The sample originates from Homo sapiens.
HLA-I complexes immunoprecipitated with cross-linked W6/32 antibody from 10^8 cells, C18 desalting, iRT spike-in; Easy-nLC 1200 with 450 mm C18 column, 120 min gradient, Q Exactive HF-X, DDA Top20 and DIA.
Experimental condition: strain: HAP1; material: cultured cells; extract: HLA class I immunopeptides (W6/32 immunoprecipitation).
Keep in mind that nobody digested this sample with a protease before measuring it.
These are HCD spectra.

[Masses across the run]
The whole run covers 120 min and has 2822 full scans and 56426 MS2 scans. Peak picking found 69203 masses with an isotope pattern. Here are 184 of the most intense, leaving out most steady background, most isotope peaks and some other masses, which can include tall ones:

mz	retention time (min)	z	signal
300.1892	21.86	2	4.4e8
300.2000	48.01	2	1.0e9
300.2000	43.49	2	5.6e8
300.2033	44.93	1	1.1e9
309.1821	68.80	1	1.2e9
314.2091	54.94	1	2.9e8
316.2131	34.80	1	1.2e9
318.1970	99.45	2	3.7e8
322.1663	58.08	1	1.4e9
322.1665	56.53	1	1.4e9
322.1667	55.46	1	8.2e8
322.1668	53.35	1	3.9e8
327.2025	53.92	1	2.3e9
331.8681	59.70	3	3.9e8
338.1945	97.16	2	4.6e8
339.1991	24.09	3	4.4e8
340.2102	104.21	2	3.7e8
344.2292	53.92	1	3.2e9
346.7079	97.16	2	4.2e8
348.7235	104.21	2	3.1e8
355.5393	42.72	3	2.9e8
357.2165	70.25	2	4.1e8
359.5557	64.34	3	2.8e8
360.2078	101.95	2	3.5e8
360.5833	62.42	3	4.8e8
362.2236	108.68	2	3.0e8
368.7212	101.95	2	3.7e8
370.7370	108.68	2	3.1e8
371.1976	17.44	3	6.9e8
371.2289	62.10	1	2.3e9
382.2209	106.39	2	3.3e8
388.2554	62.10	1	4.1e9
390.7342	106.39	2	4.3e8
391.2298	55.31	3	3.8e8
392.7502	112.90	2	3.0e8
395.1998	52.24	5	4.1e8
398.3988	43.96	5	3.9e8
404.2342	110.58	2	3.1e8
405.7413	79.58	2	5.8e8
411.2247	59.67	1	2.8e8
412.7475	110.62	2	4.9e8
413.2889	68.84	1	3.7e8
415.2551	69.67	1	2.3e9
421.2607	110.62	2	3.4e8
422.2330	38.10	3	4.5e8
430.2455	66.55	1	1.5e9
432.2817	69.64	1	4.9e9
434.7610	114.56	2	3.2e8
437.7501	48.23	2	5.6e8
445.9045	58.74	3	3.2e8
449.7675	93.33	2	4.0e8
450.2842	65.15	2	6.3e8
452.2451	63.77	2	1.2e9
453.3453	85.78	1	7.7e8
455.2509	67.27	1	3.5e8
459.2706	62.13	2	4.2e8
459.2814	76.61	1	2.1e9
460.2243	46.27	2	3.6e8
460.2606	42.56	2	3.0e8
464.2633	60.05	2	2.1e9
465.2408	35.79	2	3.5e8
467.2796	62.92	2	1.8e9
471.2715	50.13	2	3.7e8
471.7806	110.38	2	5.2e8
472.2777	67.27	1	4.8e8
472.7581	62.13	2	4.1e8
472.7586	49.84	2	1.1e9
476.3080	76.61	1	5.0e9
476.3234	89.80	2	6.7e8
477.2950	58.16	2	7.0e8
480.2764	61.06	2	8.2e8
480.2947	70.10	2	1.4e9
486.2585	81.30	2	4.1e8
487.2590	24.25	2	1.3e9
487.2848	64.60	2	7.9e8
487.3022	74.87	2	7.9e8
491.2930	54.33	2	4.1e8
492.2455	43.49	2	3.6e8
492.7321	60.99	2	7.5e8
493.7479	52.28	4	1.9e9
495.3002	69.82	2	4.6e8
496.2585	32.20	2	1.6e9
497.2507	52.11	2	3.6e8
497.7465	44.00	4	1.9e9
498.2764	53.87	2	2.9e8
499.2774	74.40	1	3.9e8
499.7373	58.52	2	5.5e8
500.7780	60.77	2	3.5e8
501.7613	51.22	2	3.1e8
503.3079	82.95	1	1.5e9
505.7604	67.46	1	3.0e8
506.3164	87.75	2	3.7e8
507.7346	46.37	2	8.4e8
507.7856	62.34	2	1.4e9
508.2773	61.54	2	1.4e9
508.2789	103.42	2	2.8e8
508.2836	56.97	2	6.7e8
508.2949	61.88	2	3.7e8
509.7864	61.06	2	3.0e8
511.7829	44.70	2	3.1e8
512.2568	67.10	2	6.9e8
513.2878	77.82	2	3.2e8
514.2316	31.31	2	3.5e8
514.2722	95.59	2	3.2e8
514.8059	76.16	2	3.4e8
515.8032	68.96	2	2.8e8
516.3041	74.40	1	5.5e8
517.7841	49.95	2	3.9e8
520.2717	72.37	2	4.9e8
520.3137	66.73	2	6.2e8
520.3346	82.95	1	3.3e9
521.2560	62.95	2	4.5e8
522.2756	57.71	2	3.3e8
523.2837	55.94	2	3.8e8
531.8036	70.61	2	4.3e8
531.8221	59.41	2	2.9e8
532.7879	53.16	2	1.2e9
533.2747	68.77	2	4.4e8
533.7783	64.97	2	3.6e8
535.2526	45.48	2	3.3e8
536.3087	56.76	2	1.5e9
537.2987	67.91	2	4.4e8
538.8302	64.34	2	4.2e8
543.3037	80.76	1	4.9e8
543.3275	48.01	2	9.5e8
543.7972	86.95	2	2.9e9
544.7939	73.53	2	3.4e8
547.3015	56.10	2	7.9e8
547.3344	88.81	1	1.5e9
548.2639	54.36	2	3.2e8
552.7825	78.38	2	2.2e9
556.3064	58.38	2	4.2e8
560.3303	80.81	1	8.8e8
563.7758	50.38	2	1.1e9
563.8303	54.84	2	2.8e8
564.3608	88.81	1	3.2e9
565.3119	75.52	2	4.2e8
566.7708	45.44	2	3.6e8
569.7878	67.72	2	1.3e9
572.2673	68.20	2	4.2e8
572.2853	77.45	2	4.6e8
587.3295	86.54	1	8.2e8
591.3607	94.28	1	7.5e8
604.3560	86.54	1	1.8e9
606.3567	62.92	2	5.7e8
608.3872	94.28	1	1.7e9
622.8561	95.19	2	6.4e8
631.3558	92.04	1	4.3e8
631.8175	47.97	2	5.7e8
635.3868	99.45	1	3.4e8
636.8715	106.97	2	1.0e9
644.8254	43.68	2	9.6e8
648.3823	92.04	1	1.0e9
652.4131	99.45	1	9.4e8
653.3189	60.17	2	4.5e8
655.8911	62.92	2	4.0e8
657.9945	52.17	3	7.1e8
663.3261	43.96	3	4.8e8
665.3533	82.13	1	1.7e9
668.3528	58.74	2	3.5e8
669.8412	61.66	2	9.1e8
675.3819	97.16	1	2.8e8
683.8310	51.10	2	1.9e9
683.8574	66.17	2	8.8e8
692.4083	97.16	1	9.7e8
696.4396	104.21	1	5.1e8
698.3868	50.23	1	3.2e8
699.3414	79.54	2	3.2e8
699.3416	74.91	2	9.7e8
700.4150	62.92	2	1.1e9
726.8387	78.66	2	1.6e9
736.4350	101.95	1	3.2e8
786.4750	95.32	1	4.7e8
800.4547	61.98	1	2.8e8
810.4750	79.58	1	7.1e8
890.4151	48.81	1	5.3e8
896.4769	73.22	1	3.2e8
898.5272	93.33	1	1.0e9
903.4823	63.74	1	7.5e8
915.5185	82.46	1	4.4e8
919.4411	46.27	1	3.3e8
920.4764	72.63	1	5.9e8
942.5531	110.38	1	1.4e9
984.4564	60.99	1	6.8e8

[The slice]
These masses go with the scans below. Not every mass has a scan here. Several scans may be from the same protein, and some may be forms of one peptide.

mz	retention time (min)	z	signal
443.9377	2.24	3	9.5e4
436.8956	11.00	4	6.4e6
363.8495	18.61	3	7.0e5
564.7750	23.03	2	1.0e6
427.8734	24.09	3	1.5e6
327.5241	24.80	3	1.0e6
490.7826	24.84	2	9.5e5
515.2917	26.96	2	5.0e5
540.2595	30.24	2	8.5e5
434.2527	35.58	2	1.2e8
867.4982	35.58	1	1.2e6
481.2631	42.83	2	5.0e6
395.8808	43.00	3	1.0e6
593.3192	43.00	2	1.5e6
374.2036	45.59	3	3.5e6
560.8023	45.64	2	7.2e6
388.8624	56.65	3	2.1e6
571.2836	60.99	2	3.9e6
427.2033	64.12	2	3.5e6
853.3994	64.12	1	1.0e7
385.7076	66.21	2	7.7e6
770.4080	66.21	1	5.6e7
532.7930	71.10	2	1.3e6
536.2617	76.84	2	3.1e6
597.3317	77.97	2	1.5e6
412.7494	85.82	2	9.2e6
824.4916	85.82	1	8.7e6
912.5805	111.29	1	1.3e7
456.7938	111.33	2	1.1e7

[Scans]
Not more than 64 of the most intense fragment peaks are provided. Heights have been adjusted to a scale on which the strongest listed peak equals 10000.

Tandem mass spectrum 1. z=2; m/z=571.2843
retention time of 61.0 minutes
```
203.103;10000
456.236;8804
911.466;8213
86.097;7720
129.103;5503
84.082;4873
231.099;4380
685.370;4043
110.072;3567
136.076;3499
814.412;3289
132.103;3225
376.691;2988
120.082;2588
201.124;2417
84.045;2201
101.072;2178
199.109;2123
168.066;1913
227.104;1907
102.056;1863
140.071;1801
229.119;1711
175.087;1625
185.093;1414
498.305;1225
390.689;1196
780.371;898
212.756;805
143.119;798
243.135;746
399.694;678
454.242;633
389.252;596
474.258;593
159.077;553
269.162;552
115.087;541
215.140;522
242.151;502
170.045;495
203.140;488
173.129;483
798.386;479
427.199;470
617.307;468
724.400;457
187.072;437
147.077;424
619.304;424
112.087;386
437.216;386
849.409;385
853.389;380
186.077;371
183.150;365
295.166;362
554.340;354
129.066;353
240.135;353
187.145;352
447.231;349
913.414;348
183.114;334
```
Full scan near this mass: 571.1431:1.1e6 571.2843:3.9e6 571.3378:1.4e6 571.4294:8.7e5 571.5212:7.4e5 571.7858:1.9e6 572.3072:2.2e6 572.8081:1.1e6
Peak assignments: 84.045: imm(E-18) | 86.097: imm(L/I) | 102.056: imm(E) | 112.087: imm(R-17) | 132.103: y1 | 136.076: imm(Y) | 199.109: int EP-28 | 203.103: a2 | 227.104: int EP | 231.099: b2 | 295.166: y2 | 447.231: y7-18^2+ | 454.242: int PEAR | 456.236: y7^2+ | 617.307: int PEARY | 685.370: y5 | 780.371: int PEARYY | 814.412: y6 | 911.466: y7
Match: TEPEARYYL
Confidence: 0.99
Not ruled out: none
From: Serine/threonine-protein kinase PLK1 (PLK1, P53350)

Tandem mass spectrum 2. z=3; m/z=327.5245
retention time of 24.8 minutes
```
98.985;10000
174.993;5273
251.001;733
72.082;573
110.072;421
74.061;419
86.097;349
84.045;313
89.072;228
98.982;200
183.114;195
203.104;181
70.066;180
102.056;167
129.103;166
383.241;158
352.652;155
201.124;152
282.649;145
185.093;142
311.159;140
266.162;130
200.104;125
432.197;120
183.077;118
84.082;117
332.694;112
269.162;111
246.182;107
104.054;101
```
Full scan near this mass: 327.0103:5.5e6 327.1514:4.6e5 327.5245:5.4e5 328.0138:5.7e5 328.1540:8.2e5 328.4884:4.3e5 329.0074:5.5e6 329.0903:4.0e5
Peak assignments: 72.082: imm(V) | 84.045: imm(E-18) | 84.082: imm(K-17) | 102.056: imm(E) | 110.072: imm(H) | 183.077: b2-17 | 200.104: b2 | 246.182: y2 | 332.694: y6-18^2+ | 383.241: y3
Match: AQVEAVHKV
Confidence: 0.90
Not ruled out: none
From: Band 4.1-like protein 5 (EPB41L5, Q9HCM4)

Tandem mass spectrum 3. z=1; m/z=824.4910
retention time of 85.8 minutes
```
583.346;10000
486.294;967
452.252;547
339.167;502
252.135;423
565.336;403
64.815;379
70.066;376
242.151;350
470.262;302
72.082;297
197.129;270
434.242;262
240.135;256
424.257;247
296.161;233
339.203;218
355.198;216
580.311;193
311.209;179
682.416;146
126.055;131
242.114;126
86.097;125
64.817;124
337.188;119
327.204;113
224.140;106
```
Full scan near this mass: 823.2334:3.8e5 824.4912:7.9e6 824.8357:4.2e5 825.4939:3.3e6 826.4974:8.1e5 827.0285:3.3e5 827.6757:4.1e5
Peak assignments: 70.066: imm(P) | 72.082: imm(V) | 86.097: imm(L/I) | 197.129: int VP | 242.114: int PGS | 242.151: b3 | 252.135: int PPG | 311.209: a4 | 339.167: int PPGS | 339.203: b4 | 355.198: int PGSL | 452.252: int PPGSL | 486.294: y5 | 565.336: y6-18 | 580.311: b7 | 583.346: y6 | 682.416: y7
Match: AAVPPGSLL
Confidence: 0.85
Not ruled out: AAVPPEKL (0.05)
The fragments do not clearly separate these candidates.
From: Histone-lysine N-methyltransferase, H3 lysine-79 specific (DOT1L, Q8TEK3)

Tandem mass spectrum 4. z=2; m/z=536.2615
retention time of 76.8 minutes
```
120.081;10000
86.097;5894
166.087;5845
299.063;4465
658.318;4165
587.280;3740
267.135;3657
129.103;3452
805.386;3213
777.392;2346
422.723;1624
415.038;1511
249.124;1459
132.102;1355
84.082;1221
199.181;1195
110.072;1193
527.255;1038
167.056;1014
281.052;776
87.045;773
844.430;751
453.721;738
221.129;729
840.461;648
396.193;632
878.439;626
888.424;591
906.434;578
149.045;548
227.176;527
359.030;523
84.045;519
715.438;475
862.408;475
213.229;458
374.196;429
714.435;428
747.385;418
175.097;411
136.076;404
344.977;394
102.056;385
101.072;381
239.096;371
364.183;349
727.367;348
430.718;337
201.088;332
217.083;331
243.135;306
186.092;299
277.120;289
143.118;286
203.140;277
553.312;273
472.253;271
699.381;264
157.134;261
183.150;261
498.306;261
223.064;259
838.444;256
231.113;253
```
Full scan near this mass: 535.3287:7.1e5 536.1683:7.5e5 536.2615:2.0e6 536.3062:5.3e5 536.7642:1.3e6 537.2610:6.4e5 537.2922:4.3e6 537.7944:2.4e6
Peak assignments: 84.045: imm(E-18) | 102.056: imm(E) | 120.081: imm(F) | 166.087: y1 | 217.083: int ES | 249.124: y2-18 | 267.135: y2 | 396.193: y3-18 | 453.721: b8^2+ | 472.253: b4 | 527.255: parent-18^2+ | 587.280: b5 | 658.318: b6 | 777.392: a7 | 805.386: b7 | 878.439: a8 | 888.424: b8-18 | 906.434: b8
Match: RESVDAFTF
Confidence: 0.99
Not ruled out: none
From: Kelch-like protein 26 (KLHL26, Q53HC5)

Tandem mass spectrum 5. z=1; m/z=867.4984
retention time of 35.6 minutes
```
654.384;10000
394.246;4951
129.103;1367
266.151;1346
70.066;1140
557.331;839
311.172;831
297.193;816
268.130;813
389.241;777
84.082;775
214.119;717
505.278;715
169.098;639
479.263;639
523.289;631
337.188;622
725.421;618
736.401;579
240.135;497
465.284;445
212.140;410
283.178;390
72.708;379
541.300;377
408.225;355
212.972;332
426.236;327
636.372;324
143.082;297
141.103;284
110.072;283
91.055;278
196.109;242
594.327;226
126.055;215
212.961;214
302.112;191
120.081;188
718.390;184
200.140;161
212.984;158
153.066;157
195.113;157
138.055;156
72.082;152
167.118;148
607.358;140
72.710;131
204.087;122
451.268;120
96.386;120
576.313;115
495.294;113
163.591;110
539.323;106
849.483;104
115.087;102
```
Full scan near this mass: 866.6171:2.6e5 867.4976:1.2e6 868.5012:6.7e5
Peak assignments: 70.066: imm(P) | 84.082: imm(K-17) | 115.087: a2 | 141.103: int AP-28 | 143.082: b2 | 167.118: int PP-28 | 169.098: int AP | 195.113: int PP | 200.140: int AK | 214.119: b3 | 240.135: int AAP | 266.151: int APP | 283.178: a4 | 297.193: int PAK | 311.172: b4 | 337.188: int AAPP | 389.241: y3 | 394.246: int PPAK | 408.225: b5 | 426.236: int PAKE | 451.268: a6 | 479.263: b6 | 523.289: int PPAKE | 539.323: y5-18 | 557.331: y5 | 607.358: b7 | 636.372: y6-18 | 654.384: y6 | 718.390: b8-18 | 725.421: y7 | 736.401: b8 | 849.483: parent-18
Match: AAAPPAKEI
Confidence: 0.99
Not ruled out: none
From: Serine/threonine-protein kinase PLK1 (PLK1, P53350)

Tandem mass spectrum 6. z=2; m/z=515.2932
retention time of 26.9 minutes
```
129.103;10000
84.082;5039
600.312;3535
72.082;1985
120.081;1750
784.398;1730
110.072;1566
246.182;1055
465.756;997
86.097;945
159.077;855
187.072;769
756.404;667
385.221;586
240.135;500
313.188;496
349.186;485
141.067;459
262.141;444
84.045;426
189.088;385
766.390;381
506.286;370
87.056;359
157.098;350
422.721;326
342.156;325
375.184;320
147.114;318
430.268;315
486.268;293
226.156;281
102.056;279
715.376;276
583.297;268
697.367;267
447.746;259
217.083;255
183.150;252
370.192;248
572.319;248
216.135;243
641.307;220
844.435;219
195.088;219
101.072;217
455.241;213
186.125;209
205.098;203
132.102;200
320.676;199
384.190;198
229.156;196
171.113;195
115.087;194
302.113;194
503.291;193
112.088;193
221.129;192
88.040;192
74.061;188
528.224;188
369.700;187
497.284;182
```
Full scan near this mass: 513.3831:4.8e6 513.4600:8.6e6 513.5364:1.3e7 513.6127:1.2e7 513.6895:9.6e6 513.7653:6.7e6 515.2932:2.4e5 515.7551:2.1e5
Peak assignments: 72.082: imm(V) | 74.061: imm(T) | 84.082: imm(K-17) | 86.097: imm(L/I) | 87.056: imm(N) | 88.040: imm(D) | 112.088: imm(R-17) | 229.156: y2-17 | 246.182: y2 | 313.188: int PSK | 349.186: b6^2+ | 384.190: b7-17^2+ | 385.221: b3 | 430.268: y4 | 447.746: b8-18^2+ | 486.268: b4 | 506.286: parent-18^2+ | 572.319: a5 | 600.312: b5 | 697.367: b6 | 756.404: a7 | 766.390: b7-18 | 784.398: b7
Match: RLDTNPSKV
Confidence: 0.99
Not ruled out: none
From: Probable E3 ubiquitin-protein ligase HERC3 (HERC3, Q15034)

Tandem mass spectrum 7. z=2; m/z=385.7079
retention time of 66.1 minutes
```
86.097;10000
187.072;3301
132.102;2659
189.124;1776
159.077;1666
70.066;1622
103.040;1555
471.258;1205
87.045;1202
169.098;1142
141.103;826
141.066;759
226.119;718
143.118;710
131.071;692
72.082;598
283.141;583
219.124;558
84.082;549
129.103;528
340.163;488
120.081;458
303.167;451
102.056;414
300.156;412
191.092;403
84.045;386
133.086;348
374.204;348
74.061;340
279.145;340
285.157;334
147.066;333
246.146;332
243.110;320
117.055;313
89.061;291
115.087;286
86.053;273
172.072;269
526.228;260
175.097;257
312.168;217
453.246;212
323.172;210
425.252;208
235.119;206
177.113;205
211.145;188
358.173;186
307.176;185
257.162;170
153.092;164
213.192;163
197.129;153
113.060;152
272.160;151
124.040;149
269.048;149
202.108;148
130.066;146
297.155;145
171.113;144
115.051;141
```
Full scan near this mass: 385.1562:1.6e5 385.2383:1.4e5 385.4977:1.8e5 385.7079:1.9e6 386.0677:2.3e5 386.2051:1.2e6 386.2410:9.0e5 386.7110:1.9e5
Peak assignments: 70.066: imm(P) | 84.045: imm(E-18) | 86.097: imm(L/I) | 102.056: imm(E) | 115.051: int GG | 132.102: y1 | 141.103: int PA-28 | 159.077: a2 | 169.098: int PA | 171.113: y2-18 | 172.072: int GGG | 187.072: b2 | 189.124: y2 | 211.145: int LP | 226.119: int PAG | 243.110: int AGGG | 246.146: y3 | 272.160: a3 | 283.141: int PAGG | 285.157: y4-18 | 300.156: b3 | 303.167: y4 | 340.163: int PAGGG | 374.204: y5 | 471.258: y6
Match: GELPAGGGL
Confidence: 0.98
Not ruled out: none
From: Ribonucleoprotein PTB-binding 1 (RAVER1, Q8IY67)

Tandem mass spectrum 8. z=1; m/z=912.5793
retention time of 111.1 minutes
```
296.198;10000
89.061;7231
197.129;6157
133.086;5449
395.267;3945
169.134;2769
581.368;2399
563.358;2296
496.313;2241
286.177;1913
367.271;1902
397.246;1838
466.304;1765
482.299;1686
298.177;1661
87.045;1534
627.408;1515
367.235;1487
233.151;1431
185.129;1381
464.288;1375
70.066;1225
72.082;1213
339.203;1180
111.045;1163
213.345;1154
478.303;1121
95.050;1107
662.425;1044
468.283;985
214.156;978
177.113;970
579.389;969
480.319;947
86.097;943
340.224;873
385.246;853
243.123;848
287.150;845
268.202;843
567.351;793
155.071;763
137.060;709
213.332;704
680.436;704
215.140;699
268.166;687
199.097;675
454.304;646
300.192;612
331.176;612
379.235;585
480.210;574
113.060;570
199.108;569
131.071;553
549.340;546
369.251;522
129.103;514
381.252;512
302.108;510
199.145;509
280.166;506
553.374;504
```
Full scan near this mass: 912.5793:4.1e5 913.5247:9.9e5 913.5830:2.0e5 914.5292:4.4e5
Peak assignments: 70.066: imm(P) | 72.082: imm(V) | 86.097: imm(L/I) | 185.129: b2 | 215.140: y2-18 | 233.151: y2 | 286.177: b3 | 454.304: a5 | 464.288: b5-18 | 482.299: b5 | 553.374: a6 | 563.358: b6-18 | 581.368: b6 | 627.408: y6 | 662.425: b7-18 | 680.436: b7
Match: ALTPVVVTL
Confidence: 0.99
Not ruled out: none
From: Cyclin-dependent kinase 4 (CDK4, P11802)

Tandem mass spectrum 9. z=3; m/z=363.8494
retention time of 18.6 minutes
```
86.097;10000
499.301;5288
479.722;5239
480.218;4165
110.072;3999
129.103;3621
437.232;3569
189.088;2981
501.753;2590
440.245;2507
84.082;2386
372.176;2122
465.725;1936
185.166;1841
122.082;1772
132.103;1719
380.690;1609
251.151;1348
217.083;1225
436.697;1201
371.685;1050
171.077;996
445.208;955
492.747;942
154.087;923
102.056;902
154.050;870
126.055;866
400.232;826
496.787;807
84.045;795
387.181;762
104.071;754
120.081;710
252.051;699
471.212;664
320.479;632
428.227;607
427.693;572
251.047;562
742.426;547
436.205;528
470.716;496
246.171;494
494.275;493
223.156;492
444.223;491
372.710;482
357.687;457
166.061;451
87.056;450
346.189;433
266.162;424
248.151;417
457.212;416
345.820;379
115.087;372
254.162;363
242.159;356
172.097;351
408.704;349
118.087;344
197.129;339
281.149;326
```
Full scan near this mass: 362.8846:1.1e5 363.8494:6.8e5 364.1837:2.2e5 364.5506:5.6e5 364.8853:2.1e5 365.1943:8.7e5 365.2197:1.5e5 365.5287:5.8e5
Peak assignments: 84.045: imm(E-18) | 86.097: imm(L/I) | 87.056: imm(N) | 102.056: imm(E) | 132.103: y1 | 189.088: a2 | 217.083: b2 | 372.710: y6^2+ | 387.181: b6^2+ | 428.227: y7-18^2+ | 437.232: y7^2+ | 470.716: b8-18^2+ | 471.212: b8-17^2+ | 479.722: b8^2+ | 492.747: y8-18^2+ | 501.753: y8^2+
Match: SEERDRANL
Confidence: 0.99
Not ruled out: none
From: Cingulin-like protein 1 (CGNL1, Q0VF96)

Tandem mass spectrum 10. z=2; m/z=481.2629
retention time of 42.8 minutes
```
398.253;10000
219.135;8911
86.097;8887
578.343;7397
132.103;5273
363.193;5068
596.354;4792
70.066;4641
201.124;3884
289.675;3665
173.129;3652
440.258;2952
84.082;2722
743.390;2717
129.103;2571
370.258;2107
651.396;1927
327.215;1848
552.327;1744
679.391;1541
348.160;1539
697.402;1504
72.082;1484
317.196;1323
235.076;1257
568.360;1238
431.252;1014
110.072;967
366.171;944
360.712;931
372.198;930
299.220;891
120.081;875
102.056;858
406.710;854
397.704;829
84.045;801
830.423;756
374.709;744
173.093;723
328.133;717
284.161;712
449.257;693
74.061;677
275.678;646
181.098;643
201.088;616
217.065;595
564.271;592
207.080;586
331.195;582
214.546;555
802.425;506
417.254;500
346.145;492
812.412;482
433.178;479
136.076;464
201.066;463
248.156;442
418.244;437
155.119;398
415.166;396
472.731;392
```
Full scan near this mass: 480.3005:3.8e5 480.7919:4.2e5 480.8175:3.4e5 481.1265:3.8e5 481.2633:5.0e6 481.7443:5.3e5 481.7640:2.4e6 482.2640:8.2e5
Peak assignments: 70.066: imm(P) | 72.082: imm(V) | 74.061: imm(T) | 86.097: imm(L/I) | 132.103: y1 | 201.124: y2-18 | 207.080: int M[+15.9949]S-28 | 217.065: int M[+15.9949]S-18 | 219.135: y2 | 235.076: int M[+15.9949]S | 248.156: b5^2+ | 289.675: b6-18^2+ | 299.220: a3 | 327.215: b3 | 328.133: int PTM[+15.9949]-18 | 346.145: int PTM[+15.9949] | 348.160: y3-18 | 363.193: b7-18^2+ | 366.171: y3 | 370.258: a4 | 372.198: b7^2+ | 398.253: b4 | 406.710: b8-18^2+ | 433.178: int PTM[+15.9949]S | 564.271: y5 | 568.360: a6 | 578.343: b6-18 | 596.354: b6 | 679.391: b7-64 | 743.390: b7 | 802.425: a8 | 812.412: b8-18 | 830.423: b8
Match: RAVAPTM[+15.9949]SL
Confidence: 0.99
Not ruled out: none
From: Transcription cofactor vestigial-like protein 4 (VGLL4, Q14135)

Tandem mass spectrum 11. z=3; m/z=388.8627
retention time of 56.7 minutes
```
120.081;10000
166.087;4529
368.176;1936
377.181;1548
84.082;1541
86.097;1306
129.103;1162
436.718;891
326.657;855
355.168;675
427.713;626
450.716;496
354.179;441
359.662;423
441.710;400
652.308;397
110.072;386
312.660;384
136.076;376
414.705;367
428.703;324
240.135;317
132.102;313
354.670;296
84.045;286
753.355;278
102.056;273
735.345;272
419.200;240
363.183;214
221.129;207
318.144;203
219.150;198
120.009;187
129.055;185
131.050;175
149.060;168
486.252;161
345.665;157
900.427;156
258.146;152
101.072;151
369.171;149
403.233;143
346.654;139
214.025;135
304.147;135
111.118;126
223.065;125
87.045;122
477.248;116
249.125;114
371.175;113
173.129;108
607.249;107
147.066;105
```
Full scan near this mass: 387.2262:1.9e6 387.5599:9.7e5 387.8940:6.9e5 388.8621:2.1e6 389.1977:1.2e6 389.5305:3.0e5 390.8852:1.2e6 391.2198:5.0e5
Peak assignments: 84.045: imm(E-18) | 84.082: imm(K-17) | 101.072: imm(Q) | 102.056: imm(E) | 110.072: imm(H) | 120.081: imm(F) | 166.087: y1 | 240.135: b2-18 | 249.125: b4-18^2+ | 258.146: b2 | 318.144: b5-17^2+ | 326.657: b5^2+ | 368.176: b6-18^2+ | 377.181: b6^2+ | 441.710: b7-18^2+ | 450.716: b7^2+ | 652.308: b5 | 735.345: b6-18 | 753.355: b6 | 900.427: b7
Match: KEQEHTFVF
Confidence: 0.99
Not ruled out: none
From: Band 4.1-like protein 5 (EPB41L5, Q9HCM4)

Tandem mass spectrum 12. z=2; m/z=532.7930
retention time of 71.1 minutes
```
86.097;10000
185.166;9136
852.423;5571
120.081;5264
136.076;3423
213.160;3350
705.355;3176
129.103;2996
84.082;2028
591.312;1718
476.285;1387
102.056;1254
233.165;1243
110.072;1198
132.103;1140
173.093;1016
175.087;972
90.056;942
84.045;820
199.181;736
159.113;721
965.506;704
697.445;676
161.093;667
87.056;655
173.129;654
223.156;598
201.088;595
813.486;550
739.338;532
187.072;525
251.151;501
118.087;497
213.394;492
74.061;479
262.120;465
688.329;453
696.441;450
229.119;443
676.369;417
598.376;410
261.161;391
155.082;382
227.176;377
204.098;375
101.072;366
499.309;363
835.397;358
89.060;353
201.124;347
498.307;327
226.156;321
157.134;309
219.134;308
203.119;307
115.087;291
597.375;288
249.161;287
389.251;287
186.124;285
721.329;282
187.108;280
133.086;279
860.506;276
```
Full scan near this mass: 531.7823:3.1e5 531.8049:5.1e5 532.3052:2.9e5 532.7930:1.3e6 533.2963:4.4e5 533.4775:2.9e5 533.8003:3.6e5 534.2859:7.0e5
Peak assignments: 74.061: imm(T) | 86.097: imm(L/I) | 87.056: imm(N) | 120.081: imm(F) | 132.103: y1 | 185.166: a2 | 213.160: b2 | 233.165: int LF-28 | 261.161: int LF | 262.120: int FN | 389.251: y3 | 476.285: y4 | 591.312: y5 | 688.329: y6-17 | 705.355: y6 | 835.397: y7-17 | 852.423: y7 | 965.506: y8
Match: VLFNDSTRL
Confidence: 0.99
Not ruled out: none
From: Serine/threonine-protein kinase PLK1 (PLK1, P53350)

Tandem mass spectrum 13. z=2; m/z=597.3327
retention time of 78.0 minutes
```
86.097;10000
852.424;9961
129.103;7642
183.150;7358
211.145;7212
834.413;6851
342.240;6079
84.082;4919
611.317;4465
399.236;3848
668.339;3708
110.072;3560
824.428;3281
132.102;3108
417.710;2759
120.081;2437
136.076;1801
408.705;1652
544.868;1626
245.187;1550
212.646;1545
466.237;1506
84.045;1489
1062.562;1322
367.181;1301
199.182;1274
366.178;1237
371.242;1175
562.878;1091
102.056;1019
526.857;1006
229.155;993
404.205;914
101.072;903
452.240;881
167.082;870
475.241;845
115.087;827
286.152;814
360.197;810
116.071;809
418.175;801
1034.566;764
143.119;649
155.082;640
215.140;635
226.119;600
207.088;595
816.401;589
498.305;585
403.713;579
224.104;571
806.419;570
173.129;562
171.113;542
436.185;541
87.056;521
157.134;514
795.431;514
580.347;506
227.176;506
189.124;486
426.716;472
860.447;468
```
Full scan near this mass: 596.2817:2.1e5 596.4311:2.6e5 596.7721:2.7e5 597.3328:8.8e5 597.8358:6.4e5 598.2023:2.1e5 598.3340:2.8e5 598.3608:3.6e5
Peak assignments: 84.045: imm(E-18) | 86.097: imm(L/I) | 102.056: imm(E) | 132.102: y1 | 155.082: int GP | 183.150: int LP-28 | 211.145: int LP | 227.176: y2-18 | 245.187: y2 | 286.152: b2 | 342.240: y3 | 371.242: a3 | 399.236: b3 | 417.710: b8-18^2+ | 426.716: b8^2+ | 466.237: b9-18^2+ | 475.241: b9^2+ | 611.317: b5 | 668.339: b6 | 795.431: y8 | 824.428: a8 | 834.413: b8-18 | 852.424: b8 | 1034.566: a10 | 1062.562: b10
Match: RELPDGPSPLL
Confidence: 0.99
Not ruled out: none
From: Cdc42 effector protein 2 (CDC42EP2, O14613)

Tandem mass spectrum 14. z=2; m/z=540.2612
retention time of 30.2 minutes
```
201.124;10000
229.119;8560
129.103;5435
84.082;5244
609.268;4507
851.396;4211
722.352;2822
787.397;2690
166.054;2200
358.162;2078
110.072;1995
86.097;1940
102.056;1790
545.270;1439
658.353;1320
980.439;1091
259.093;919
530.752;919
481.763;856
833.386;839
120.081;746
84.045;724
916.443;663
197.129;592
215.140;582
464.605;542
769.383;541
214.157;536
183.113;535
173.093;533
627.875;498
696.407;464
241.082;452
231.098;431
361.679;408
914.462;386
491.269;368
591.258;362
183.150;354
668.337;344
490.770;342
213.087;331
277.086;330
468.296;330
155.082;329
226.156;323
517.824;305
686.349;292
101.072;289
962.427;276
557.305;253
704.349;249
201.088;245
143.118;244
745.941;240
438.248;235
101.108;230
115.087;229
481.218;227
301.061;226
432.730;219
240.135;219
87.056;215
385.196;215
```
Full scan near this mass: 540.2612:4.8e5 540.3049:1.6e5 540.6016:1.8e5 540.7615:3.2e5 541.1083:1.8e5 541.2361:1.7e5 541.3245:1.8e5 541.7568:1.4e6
Peak assignments: 84.045: imm(E-18) | 86.097: imm(L/I) | 102.056: imm(E) | 166.054: y1 | 201.124: a2 | 229.119: b2 | 231.098: y2-64 | 241.082: int EE-18 | 259.093: int EE | 277.086: y2-18 | 358.162: b3 | 361.679: y6^2+ | 545.270: y5-64 | 591.258: y5-18 | 609.268: y5 | 658.353: y6-64 | 704.349: y6-18 | 722.352: y6 | 787.397: y7-64 | 833.386: y7-18 | 851.396: y7 | 914.462: b8 | 916.443: y8-64 | 962.427: y8-18 | 980.439: y8
Match: VEEIGRTEM[+15.9949]
Confidence: 0.99
Not ruled out: none
From: MAP3K12-binding inhibitory protein 1 (MBIP, Q9NS73)

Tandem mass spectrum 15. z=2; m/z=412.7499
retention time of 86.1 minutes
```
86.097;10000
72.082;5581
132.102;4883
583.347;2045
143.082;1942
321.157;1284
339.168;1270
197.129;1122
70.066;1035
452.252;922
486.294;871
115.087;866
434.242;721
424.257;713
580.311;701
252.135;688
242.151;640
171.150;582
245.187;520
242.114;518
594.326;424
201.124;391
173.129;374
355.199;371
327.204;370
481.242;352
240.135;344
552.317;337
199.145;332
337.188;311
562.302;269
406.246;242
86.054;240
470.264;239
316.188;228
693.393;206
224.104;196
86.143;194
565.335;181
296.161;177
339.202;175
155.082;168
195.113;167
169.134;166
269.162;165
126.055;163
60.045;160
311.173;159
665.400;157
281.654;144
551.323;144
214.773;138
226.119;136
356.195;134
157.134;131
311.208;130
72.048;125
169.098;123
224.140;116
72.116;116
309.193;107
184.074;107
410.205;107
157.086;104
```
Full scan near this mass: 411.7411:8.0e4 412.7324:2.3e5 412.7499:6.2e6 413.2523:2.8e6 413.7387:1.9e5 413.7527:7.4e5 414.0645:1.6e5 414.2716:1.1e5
The same neutral mass as scan 3, in a different charge state and at about the same time. Recurring here: scan 3's b3, b4, b7, y5 and y6.
Peak assignments: 60.045: imm(S) | 70.066: imm(P) | 72.082: imm(V) | 86.097: imm(L/I) | 115.087: a2 | 132.102: y1 | 143.082: b2 | 155.082: int PG | 169.134: int VP-28 | 173.129: int SL-28 | 195.113: int PP | 197.129: int VP | 201.124: int SL | 224.104: int PGS-18 | 224.140: b3-18 | 242.114: int PGS | 242.151: b3 | 245.187: y2 | 252.135: int PPG | 311.208: a4 | 339.168: int PPGS | 339.202: b4 | 355.199: int PGSL | 452.252: int PPGSL | 486.294: y5 | 552.317: a7 | 562.302: b7-18 | 565.335: y6-18 | 580.311: b7 | 583.347: y6 | 665.400: a8 | 693.393: b8
Match: AAVPPGSLL
Confidence: 0.95
Not ruled out: none
From: Histone-lysine N-methyltransferase, H3 lysine-79 specific (DOT1L, Q8TEK3)

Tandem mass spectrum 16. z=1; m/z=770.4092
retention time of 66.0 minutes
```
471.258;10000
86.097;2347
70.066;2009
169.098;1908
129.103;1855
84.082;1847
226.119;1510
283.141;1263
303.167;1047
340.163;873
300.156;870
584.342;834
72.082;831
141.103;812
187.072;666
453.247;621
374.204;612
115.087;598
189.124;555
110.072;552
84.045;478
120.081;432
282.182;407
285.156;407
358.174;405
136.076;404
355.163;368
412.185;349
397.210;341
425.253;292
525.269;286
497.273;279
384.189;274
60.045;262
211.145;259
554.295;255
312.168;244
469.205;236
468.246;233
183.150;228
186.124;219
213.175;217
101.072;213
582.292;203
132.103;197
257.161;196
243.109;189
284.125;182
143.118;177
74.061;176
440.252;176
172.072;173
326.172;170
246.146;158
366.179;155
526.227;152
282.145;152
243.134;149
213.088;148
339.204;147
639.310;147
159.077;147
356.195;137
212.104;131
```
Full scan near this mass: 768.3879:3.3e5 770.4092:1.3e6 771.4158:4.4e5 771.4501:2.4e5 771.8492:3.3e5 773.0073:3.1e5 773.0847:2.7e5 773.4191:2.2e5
Same neutral mass as scan 7, at another charge and at about the same time. The peaks in common include scan 7's b2, b3, y1, y2, y3, y4, y5 and y6.
Peak assignments: 70.066: imm(P) | 84.045: imm(E-18) | 86.097: imm(L/I) | 132.103: y1 | 141.103: int PA-28 | 159.077: a2 | 169.098: int PA | 172.072: int GGG | 183.150: int LP-28 | 187.072: b2 | 189.124: y2 | 211.145: int LP | 226.119: int PAG | 243.109: int AGGG | 243.134: int EL | 246.146: y3 | 282.182: int LPA | 283.141: int PAGG | 285.156: y4-18 | 300.156: b3 | 303.167: y4 | 339.204: int LPAG | 340.163: int PAGGG | 374.204: y5 | 397.210: b4 | 440.252: a5 | 468.246: b5 | 471.258: y6 | 497.273: a6 | 525.269: b6 | 554.295: a7 | 582.292: b7 | 584.342: y7 | 639.310: b8
Match: GELPAGGGL
Confidence: 0.99
Not ruled out: none
From: Ribonucleoprotein PTB-binding 1 (RAVER1, Q8IY67)

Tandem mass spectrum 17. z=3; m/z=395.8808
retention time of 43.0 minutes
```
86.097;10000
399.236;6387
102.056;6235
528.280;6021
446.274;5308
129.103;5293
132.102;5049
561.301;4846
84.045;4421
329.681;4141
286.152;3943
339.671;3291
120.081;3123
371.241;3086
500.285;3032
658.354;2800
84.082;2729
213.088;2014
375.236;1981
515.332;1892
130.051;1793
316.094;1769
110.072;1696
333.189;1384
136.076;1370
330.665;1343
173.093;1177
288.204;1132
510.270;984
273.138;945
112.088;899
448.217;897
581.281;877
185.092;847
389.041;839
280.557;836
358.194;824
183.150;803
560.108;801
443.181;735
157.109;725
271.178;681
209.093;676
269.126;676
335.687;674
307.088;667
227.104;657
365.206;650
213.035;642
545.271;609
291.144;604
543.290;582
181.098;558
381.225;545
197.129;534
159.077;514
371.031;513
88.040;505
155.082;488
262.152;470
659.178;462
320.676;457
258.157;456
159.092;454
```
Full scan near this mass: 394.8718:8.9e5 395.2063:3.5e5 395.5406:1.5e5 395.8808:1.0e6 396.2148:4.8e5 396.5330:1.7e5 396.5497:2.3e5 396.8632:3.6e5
Peak assignments: 84.045: imm(E-18) | 86.097: imm(L/I) | 88.040: imm(D) | 102.056: imm(E) | 112.088: imm(R-17) | 132.102: y1 | 159.077: int AS | 185.092: int PD-28 | 209.093: int EP-18 | 213.088: int PD | 227.104: int EP | 258.157: a2 | 269.126: b2-17 | 271.178: y2-17 | 286.152: b2 | 288.204: y2 | 320.676: y6-18^2+ | 329.681: y6^2+ | 371.241: a3 | 375.236: y3 | 381.225: b3-18 | 399.236: b3 | 446.274: y4 | 500.285: a4 | 510.270: b4-18 | 528.280: b4 | 543.290: y5-18 | 561.301: y5 | 658.354: y6
Match: RELEPDASRL
Confidence: 0.99
Not ruled out: none
From: Histone-lysine N-methyltransferase, H3 lysine-79 specific (DOT1L, Q8TEK3)

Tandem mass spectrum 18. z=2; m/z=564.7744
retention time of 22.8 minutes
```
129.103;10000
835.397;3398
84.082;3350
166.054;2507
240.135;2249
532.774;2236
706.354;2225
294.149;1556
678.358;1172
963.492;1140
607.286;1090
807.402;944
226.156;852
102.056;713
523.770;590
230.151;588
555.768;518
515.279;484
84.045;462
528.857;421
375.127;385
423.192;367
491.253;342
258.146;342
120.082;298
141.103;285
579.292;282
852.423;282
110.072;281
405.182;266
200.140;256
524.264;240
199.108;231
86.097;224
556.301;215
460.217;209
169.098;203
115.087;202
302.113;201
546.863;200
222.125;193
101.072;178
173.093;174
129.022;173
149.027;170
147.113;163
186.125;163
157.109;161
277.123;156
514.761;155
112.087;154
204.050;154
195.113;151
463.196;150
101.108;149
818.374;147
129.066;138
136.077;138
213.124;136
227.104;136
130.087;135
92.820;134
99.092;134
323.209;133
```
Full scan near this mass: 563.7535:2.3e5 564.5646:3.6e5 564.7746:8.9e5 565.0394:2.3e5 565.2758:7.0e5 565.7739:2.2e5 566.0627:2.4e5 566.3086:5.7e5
Peak assignments: 84.045: imm(E-18) | 84.082: imm(K-17) | 101.108: imm(K) | 102.056: imm(E) | 112.087: imm(R-17) | 120.082: imm(F) | 166.054: y1 | 230.151: y2-64 | 277.123: y2-17 | 294.149: y2 | 405.182: y3-18 | 423.192: y3 | 460.217: b4 | 532.774: parent-64^2+ | 555.768: parent-18^2+ | 579.292: a5 | 607.286: b5 | 678.358: a6 | 706.354: b6 | 807.402: a7 | 818.374: b7-17 | 835.397: b7 | 963.492: b8
Match: RESSFVEKM[+15.9949]
Confidence: 0.99
Not ruled out: none
From: NADPH--cytochrome P450 reductase (POR, P16435)

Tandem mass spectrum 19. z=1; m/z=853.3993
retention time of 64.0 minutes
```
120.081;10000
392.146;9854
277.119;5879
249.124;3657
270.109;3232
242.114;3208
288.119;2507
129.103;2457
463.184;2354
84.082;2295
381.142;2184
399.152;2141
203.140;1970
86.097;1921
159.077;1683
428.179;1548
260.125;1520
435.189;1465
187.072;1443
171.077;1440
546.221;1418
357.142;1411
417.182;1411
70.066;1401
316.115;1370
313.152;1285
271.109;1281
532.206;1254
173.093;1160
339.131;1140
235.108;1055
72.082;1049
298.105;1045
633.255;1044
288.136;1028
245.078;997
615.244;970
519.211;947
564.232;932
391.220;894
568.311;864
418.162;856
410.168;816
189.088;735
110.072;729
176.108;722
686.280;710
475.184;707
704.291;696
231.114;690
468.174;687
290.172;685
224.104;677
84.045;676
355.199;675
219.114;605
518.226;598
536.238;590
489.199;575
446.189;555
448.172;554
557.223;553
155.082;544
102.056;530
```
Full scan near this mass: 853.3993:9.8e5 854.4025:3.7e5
Peak assignments: 84.045: imm(E-18) | 86.097: imm(L/I) | 102.056: imm(E) | 120.081: imm(F) | 155.082: int AT-18 | 159.077: int SA | 171.077: int TS-18 | 173.093: int AT | 187.072: int DA | 189.088: int TS | 203.140: y2 | 242.114: int ATS-18 | 245.078: int ED | 249.124: a2 | 260.125: int ATS | 270.109: int DAT-18 | 277.119: b2 | 288.119: int DAT | 290.172: y3 | 298.105: int EDA-18 | 316.115: int EDA | 391.220: y4 | 392.146: b3 | 435.189: a4 | 463.184: b4 | 536.238: a5 | 546.221: b5-18 | 564.232: b5 | 633.255: b6-18 | 704.291: b7-18
Match: FEDATSAL
Confidence: 0.99
Not ruled out: none
From: UV excision repair protein RAD23 homolog B (RAD23B, P54727)

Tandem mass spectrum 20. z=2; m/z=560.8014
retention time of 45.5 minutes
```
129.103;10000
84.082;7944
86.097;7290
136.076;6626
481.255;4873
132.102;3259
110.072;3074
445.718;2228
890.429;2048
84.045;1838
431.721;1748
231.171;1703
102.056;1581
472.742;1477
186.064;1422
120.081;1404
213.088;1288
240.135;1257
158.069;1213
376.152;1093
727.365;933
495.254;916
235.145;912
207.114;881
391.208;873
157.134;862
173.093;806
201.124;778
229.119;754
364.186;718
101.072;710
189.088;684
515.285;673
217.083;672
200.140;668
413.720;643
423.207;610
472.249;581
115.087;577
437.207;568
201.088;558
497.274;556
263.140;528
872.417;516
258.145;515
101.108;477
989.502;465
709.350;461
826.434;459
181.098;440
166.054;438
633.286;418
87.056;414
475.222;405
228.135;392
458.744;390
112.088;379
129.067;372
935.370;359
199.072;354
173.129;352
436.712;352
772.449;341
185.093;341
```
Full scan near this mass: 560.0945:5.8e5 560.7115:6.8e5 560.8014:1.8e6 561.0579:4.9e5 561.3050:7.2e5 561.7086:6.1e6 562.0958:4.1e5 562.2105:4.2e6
Peak assignments: 84.045: imm(E-18) | 84.082: imm(K-17) | 86.097: imm(L/I) | 101.108: a1 | 102.056: imm(E) | 132.102: y1 | 136.076: imm(Y) | 231.171: y2 | 240.135: b2-18 | 258.145: b2 | 364.186: b6^2+ | 376.152: int PDY | 436.712: b7-18^2+ | 437.207: b7-17^2+ | 445.718: b7^2+ | 475.222: int PDYV | 495.254: b8^2+ | 497.274: b4-18 | 515.285: b4 | 709.350: b6-18 | 727.365: b6 | 872.417: b7-18 | 890.429: b7 | 989.502: b8
Match: KEKEPDYVL
Confidence: 0.99
Not ruled out: none
From: Double-stranded RNA-binding protein Staufen homolog 2 (STAU2, Q9NUL3)

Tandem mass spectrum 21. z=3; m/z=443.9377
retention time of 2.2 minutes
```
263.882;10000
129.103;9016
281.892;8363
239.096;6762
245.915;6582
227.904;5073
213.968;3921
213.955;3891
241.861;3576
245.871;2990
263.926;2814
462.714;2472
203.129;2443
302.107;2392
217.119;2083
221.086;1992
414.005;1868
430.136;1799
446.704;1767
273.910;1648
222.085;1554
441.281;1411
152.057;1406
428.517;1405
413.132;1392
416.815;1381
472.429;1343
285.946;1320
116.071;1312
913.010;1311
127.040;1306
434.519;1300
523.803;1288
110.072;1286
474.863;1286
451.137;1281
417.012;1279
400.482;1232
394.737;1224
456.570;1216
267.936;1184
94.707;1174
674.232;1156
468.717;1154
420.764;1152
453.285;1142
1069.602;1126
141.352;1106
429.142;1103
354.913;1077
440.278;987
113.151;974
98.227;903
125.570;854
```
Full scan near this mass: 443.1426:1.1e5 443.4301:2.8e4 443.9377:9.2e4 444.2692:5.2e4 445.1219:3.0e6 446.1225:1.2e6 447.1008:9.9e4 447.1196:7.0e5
Peak assignments: -
Match: no reliable match

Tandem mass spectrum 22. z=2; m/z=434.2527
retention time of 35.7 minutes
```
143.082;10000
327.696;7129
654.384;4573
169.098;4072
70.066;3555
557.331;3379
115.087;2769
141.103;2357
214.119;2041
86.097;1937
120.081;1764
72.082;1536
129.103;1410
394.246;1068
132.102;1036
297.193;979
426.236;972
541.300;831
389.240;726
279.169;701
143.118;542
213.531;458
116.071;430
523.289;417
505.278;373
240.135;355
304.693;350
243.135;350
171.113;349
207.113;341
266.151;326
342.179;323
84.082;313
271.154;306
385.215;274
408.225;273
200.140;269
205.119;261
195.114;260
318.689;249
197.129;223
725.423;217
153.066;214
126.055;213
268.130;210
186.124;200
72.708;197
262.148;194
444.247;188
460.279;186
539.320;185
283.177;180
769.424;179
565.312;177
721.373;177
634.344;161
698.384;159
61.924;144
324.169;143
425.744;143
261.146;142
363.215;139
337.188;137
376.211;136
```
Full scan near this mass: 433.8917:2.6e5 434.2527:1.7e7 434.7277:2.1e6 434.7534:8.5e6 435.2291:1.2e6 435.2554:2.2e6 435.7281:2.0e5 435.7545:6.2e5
The same neutral mass as scan 5, at another charge and at about the same time. Recurring here: scan 5's b2, b3, b5, y3, y5, y6 and y7.
Peak assignments: 70.066: imm(P) | 84.082: imm(K-17) | 86.097: imm(L/I) | 115.087: a2 | 132.102: y1 | 141.103: int AP-28 | 143.082: b2 | 169.098: int AP | 186.124: a3 | 195.114: int PP | 200.140: int AK | 214.119: b3 | 240.135: int AAP | 243.135: y2-18 | 261.146: y2 | 266.151: int APP | 279.169: y5^2+ | 297.193: int PAK | 318.689: y6-18^2+ | 327.696: y6^2+ | 337.188: int AAPP | 363.215: y7^2+ | 389.240: y3 | 394.246: int PPAK | 408.225: b5 | 426.236: int PAKE | 460.279: y4 | 523.289: int PPAKE | 539.320: y5-18 | 557.331: y5 | 654.384: y6 | 725.423: y7
Match: AAAPPAKEI
Confidence: 0.99
Not ruled out: none
From: Serine/threonine-protein kinase PLK1 (PLK1, P53350)

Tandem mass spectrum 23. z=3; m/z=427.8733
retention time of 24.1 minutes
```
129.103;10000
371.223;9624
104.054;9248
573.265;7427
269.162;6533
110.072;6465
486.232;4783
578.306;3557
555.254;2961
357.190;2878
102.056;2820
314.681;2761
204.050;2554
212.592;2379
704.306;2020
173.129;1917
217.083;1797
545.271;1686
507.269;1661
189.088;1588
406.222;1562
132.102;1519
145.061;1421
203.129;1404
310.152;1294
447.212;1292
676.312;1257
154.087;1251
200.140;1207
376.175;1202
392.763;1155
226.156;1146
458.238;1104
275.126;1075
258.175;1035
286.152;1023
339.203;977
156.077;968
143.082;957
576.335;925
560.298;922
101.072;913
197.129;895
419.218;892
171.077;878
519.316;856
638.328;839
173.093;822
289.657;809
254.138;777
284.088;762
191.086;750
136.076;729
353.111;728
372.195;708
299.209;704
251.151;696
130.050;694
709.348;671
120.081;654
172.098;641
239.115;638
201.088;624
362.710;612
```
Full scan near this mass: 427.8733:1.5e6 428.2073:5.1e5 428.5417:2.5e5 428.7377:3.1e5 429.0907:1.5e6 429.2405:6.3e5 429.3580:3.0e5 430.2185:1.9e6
Peak assignments: 102.056: imm(E) | 104.054: imm(M) | 110.072: imm(H) | 132.102: y1 | 173.093: int AT | 189.088: int ES-28 | 201.088: int EA | 217.083: int ES | 239.115: int TH | 251.151: y2-18 | 254.138: y4^2+ | 269.162: y2 | 275.126: int HH | 286.152: b2 | 289.657: y5^2+ | 310.152: int ATH | 357.190: b3 | 376.175: int THH | 406.222: y3 | 447.212: int ATHH | 458.238: a4 | 486.232: b4 | 507.269: y4 | 545.271: a5 | 555.254: b5-18 | 560.298: y5-18 | 573.265: b5 | 578.306: y5 | 676.312: a6 | 704.306: b6 | 709.348: y6
Match: REAESMATHHL
Confidence: 0.99
Not ruled out: none
From: MAP3K12-binding inhibitory protein 1 (MBIP, Q9NS73)

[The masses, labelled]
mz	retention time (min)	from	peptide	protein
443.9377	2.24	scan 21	unknown	-
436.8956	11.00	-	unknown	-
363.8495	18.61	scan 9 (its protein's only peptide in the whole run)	SEERDRANL	CGNL1 (rests on one peptide)
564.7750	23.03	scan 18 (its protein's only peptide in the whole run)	RESSFVEKM[+15.9949]	POR (rests on one peptide)
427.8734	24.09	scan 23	REAESMATHHL	MBIP
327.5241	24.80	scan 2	AQVEAVHKV	EPB41L5
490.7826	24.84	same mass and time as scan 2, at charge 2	AQVEAVHKV	EPB41L5
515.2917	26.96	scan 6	RLDTNPSKV	HERC3
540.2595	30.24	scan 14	VEEIGRTEM[+15.9949]	MBIP
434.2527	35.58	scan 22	AAAPPAKEI	PLK1
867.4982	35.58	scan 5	AAAPPAKEI	PLK1
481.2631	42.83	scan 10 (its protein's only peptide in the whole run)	RAVAPTM[+15.9949]SL	VGLL4 (rests on one peptide)
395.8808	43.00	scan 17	RELEPDASRL	DOT1L
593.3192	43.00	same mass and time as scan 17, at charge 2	RELEPDASRL	DOT1L
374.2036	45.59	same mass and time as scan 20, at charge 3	KEKEPDYVL	STAU2
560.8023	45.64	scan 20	KEKEPDYVL	STAU2
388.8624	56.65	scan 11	KEQEHTFVF	EPB41L5
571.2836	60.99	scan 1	TEPEARYYL	PLK1
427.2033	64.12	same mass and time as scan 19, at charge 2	FEDATSAL	RAD23B
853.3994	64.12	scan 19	FEDATSAL	RAD23B
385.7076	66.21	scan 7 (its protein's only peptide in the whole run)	GELPAGGGL	RAVER1 (rests on one peptide)
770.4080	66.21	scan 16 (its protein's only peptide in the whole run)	GELPAGGGL	RAVER1 (rests on one peptide)
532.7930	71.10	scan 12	VLFNDSTRL	PLK1
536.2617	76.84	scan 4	RESVDAFTF	KLHL26
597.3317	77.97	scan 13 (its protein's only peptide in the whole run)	RELPDGPSPLL	CDC42EP2 (rests on one peptide)
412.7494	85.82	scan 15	AAVPPGSLL	DOT1L
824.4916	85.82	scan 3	AAVPPGSLL	DOT1L
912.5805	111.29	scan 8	ALTPVVVTL	CDK4
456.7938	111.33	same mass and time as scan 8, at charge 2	ALTPVVVTL	CDK4

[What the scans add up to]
- Scans 1, 5, 12 and 22: 3 peptides of Serine/threonine-protein kinase PLK1 (PLK1, P53350). These scans cover residues 32-40, 149-157 and 434-442 of its 603 residues.
- Scans 2 and 11: 2 peptides of Band 4.1-like protein 5 (EPB41L5, Q9HCM4). These scans cover residues 293-301 and 569-577 of its 733 residues.
- Scans 3, 15 and 17: 2 peptides of Histone-lysine N-methyltransferase, H3 lysine-79 specific (DOT1L, Q8TEK3). These scans cover residues 681-690 and 1431-1439 of its 1537 residues.
- Scans 14 and 23: 2 peptides of MAP3K12-binding inhibitory protein 1 (MBIP, Q9NS73). These scans cover residues 101-109 and 333-343 of its 344 residues.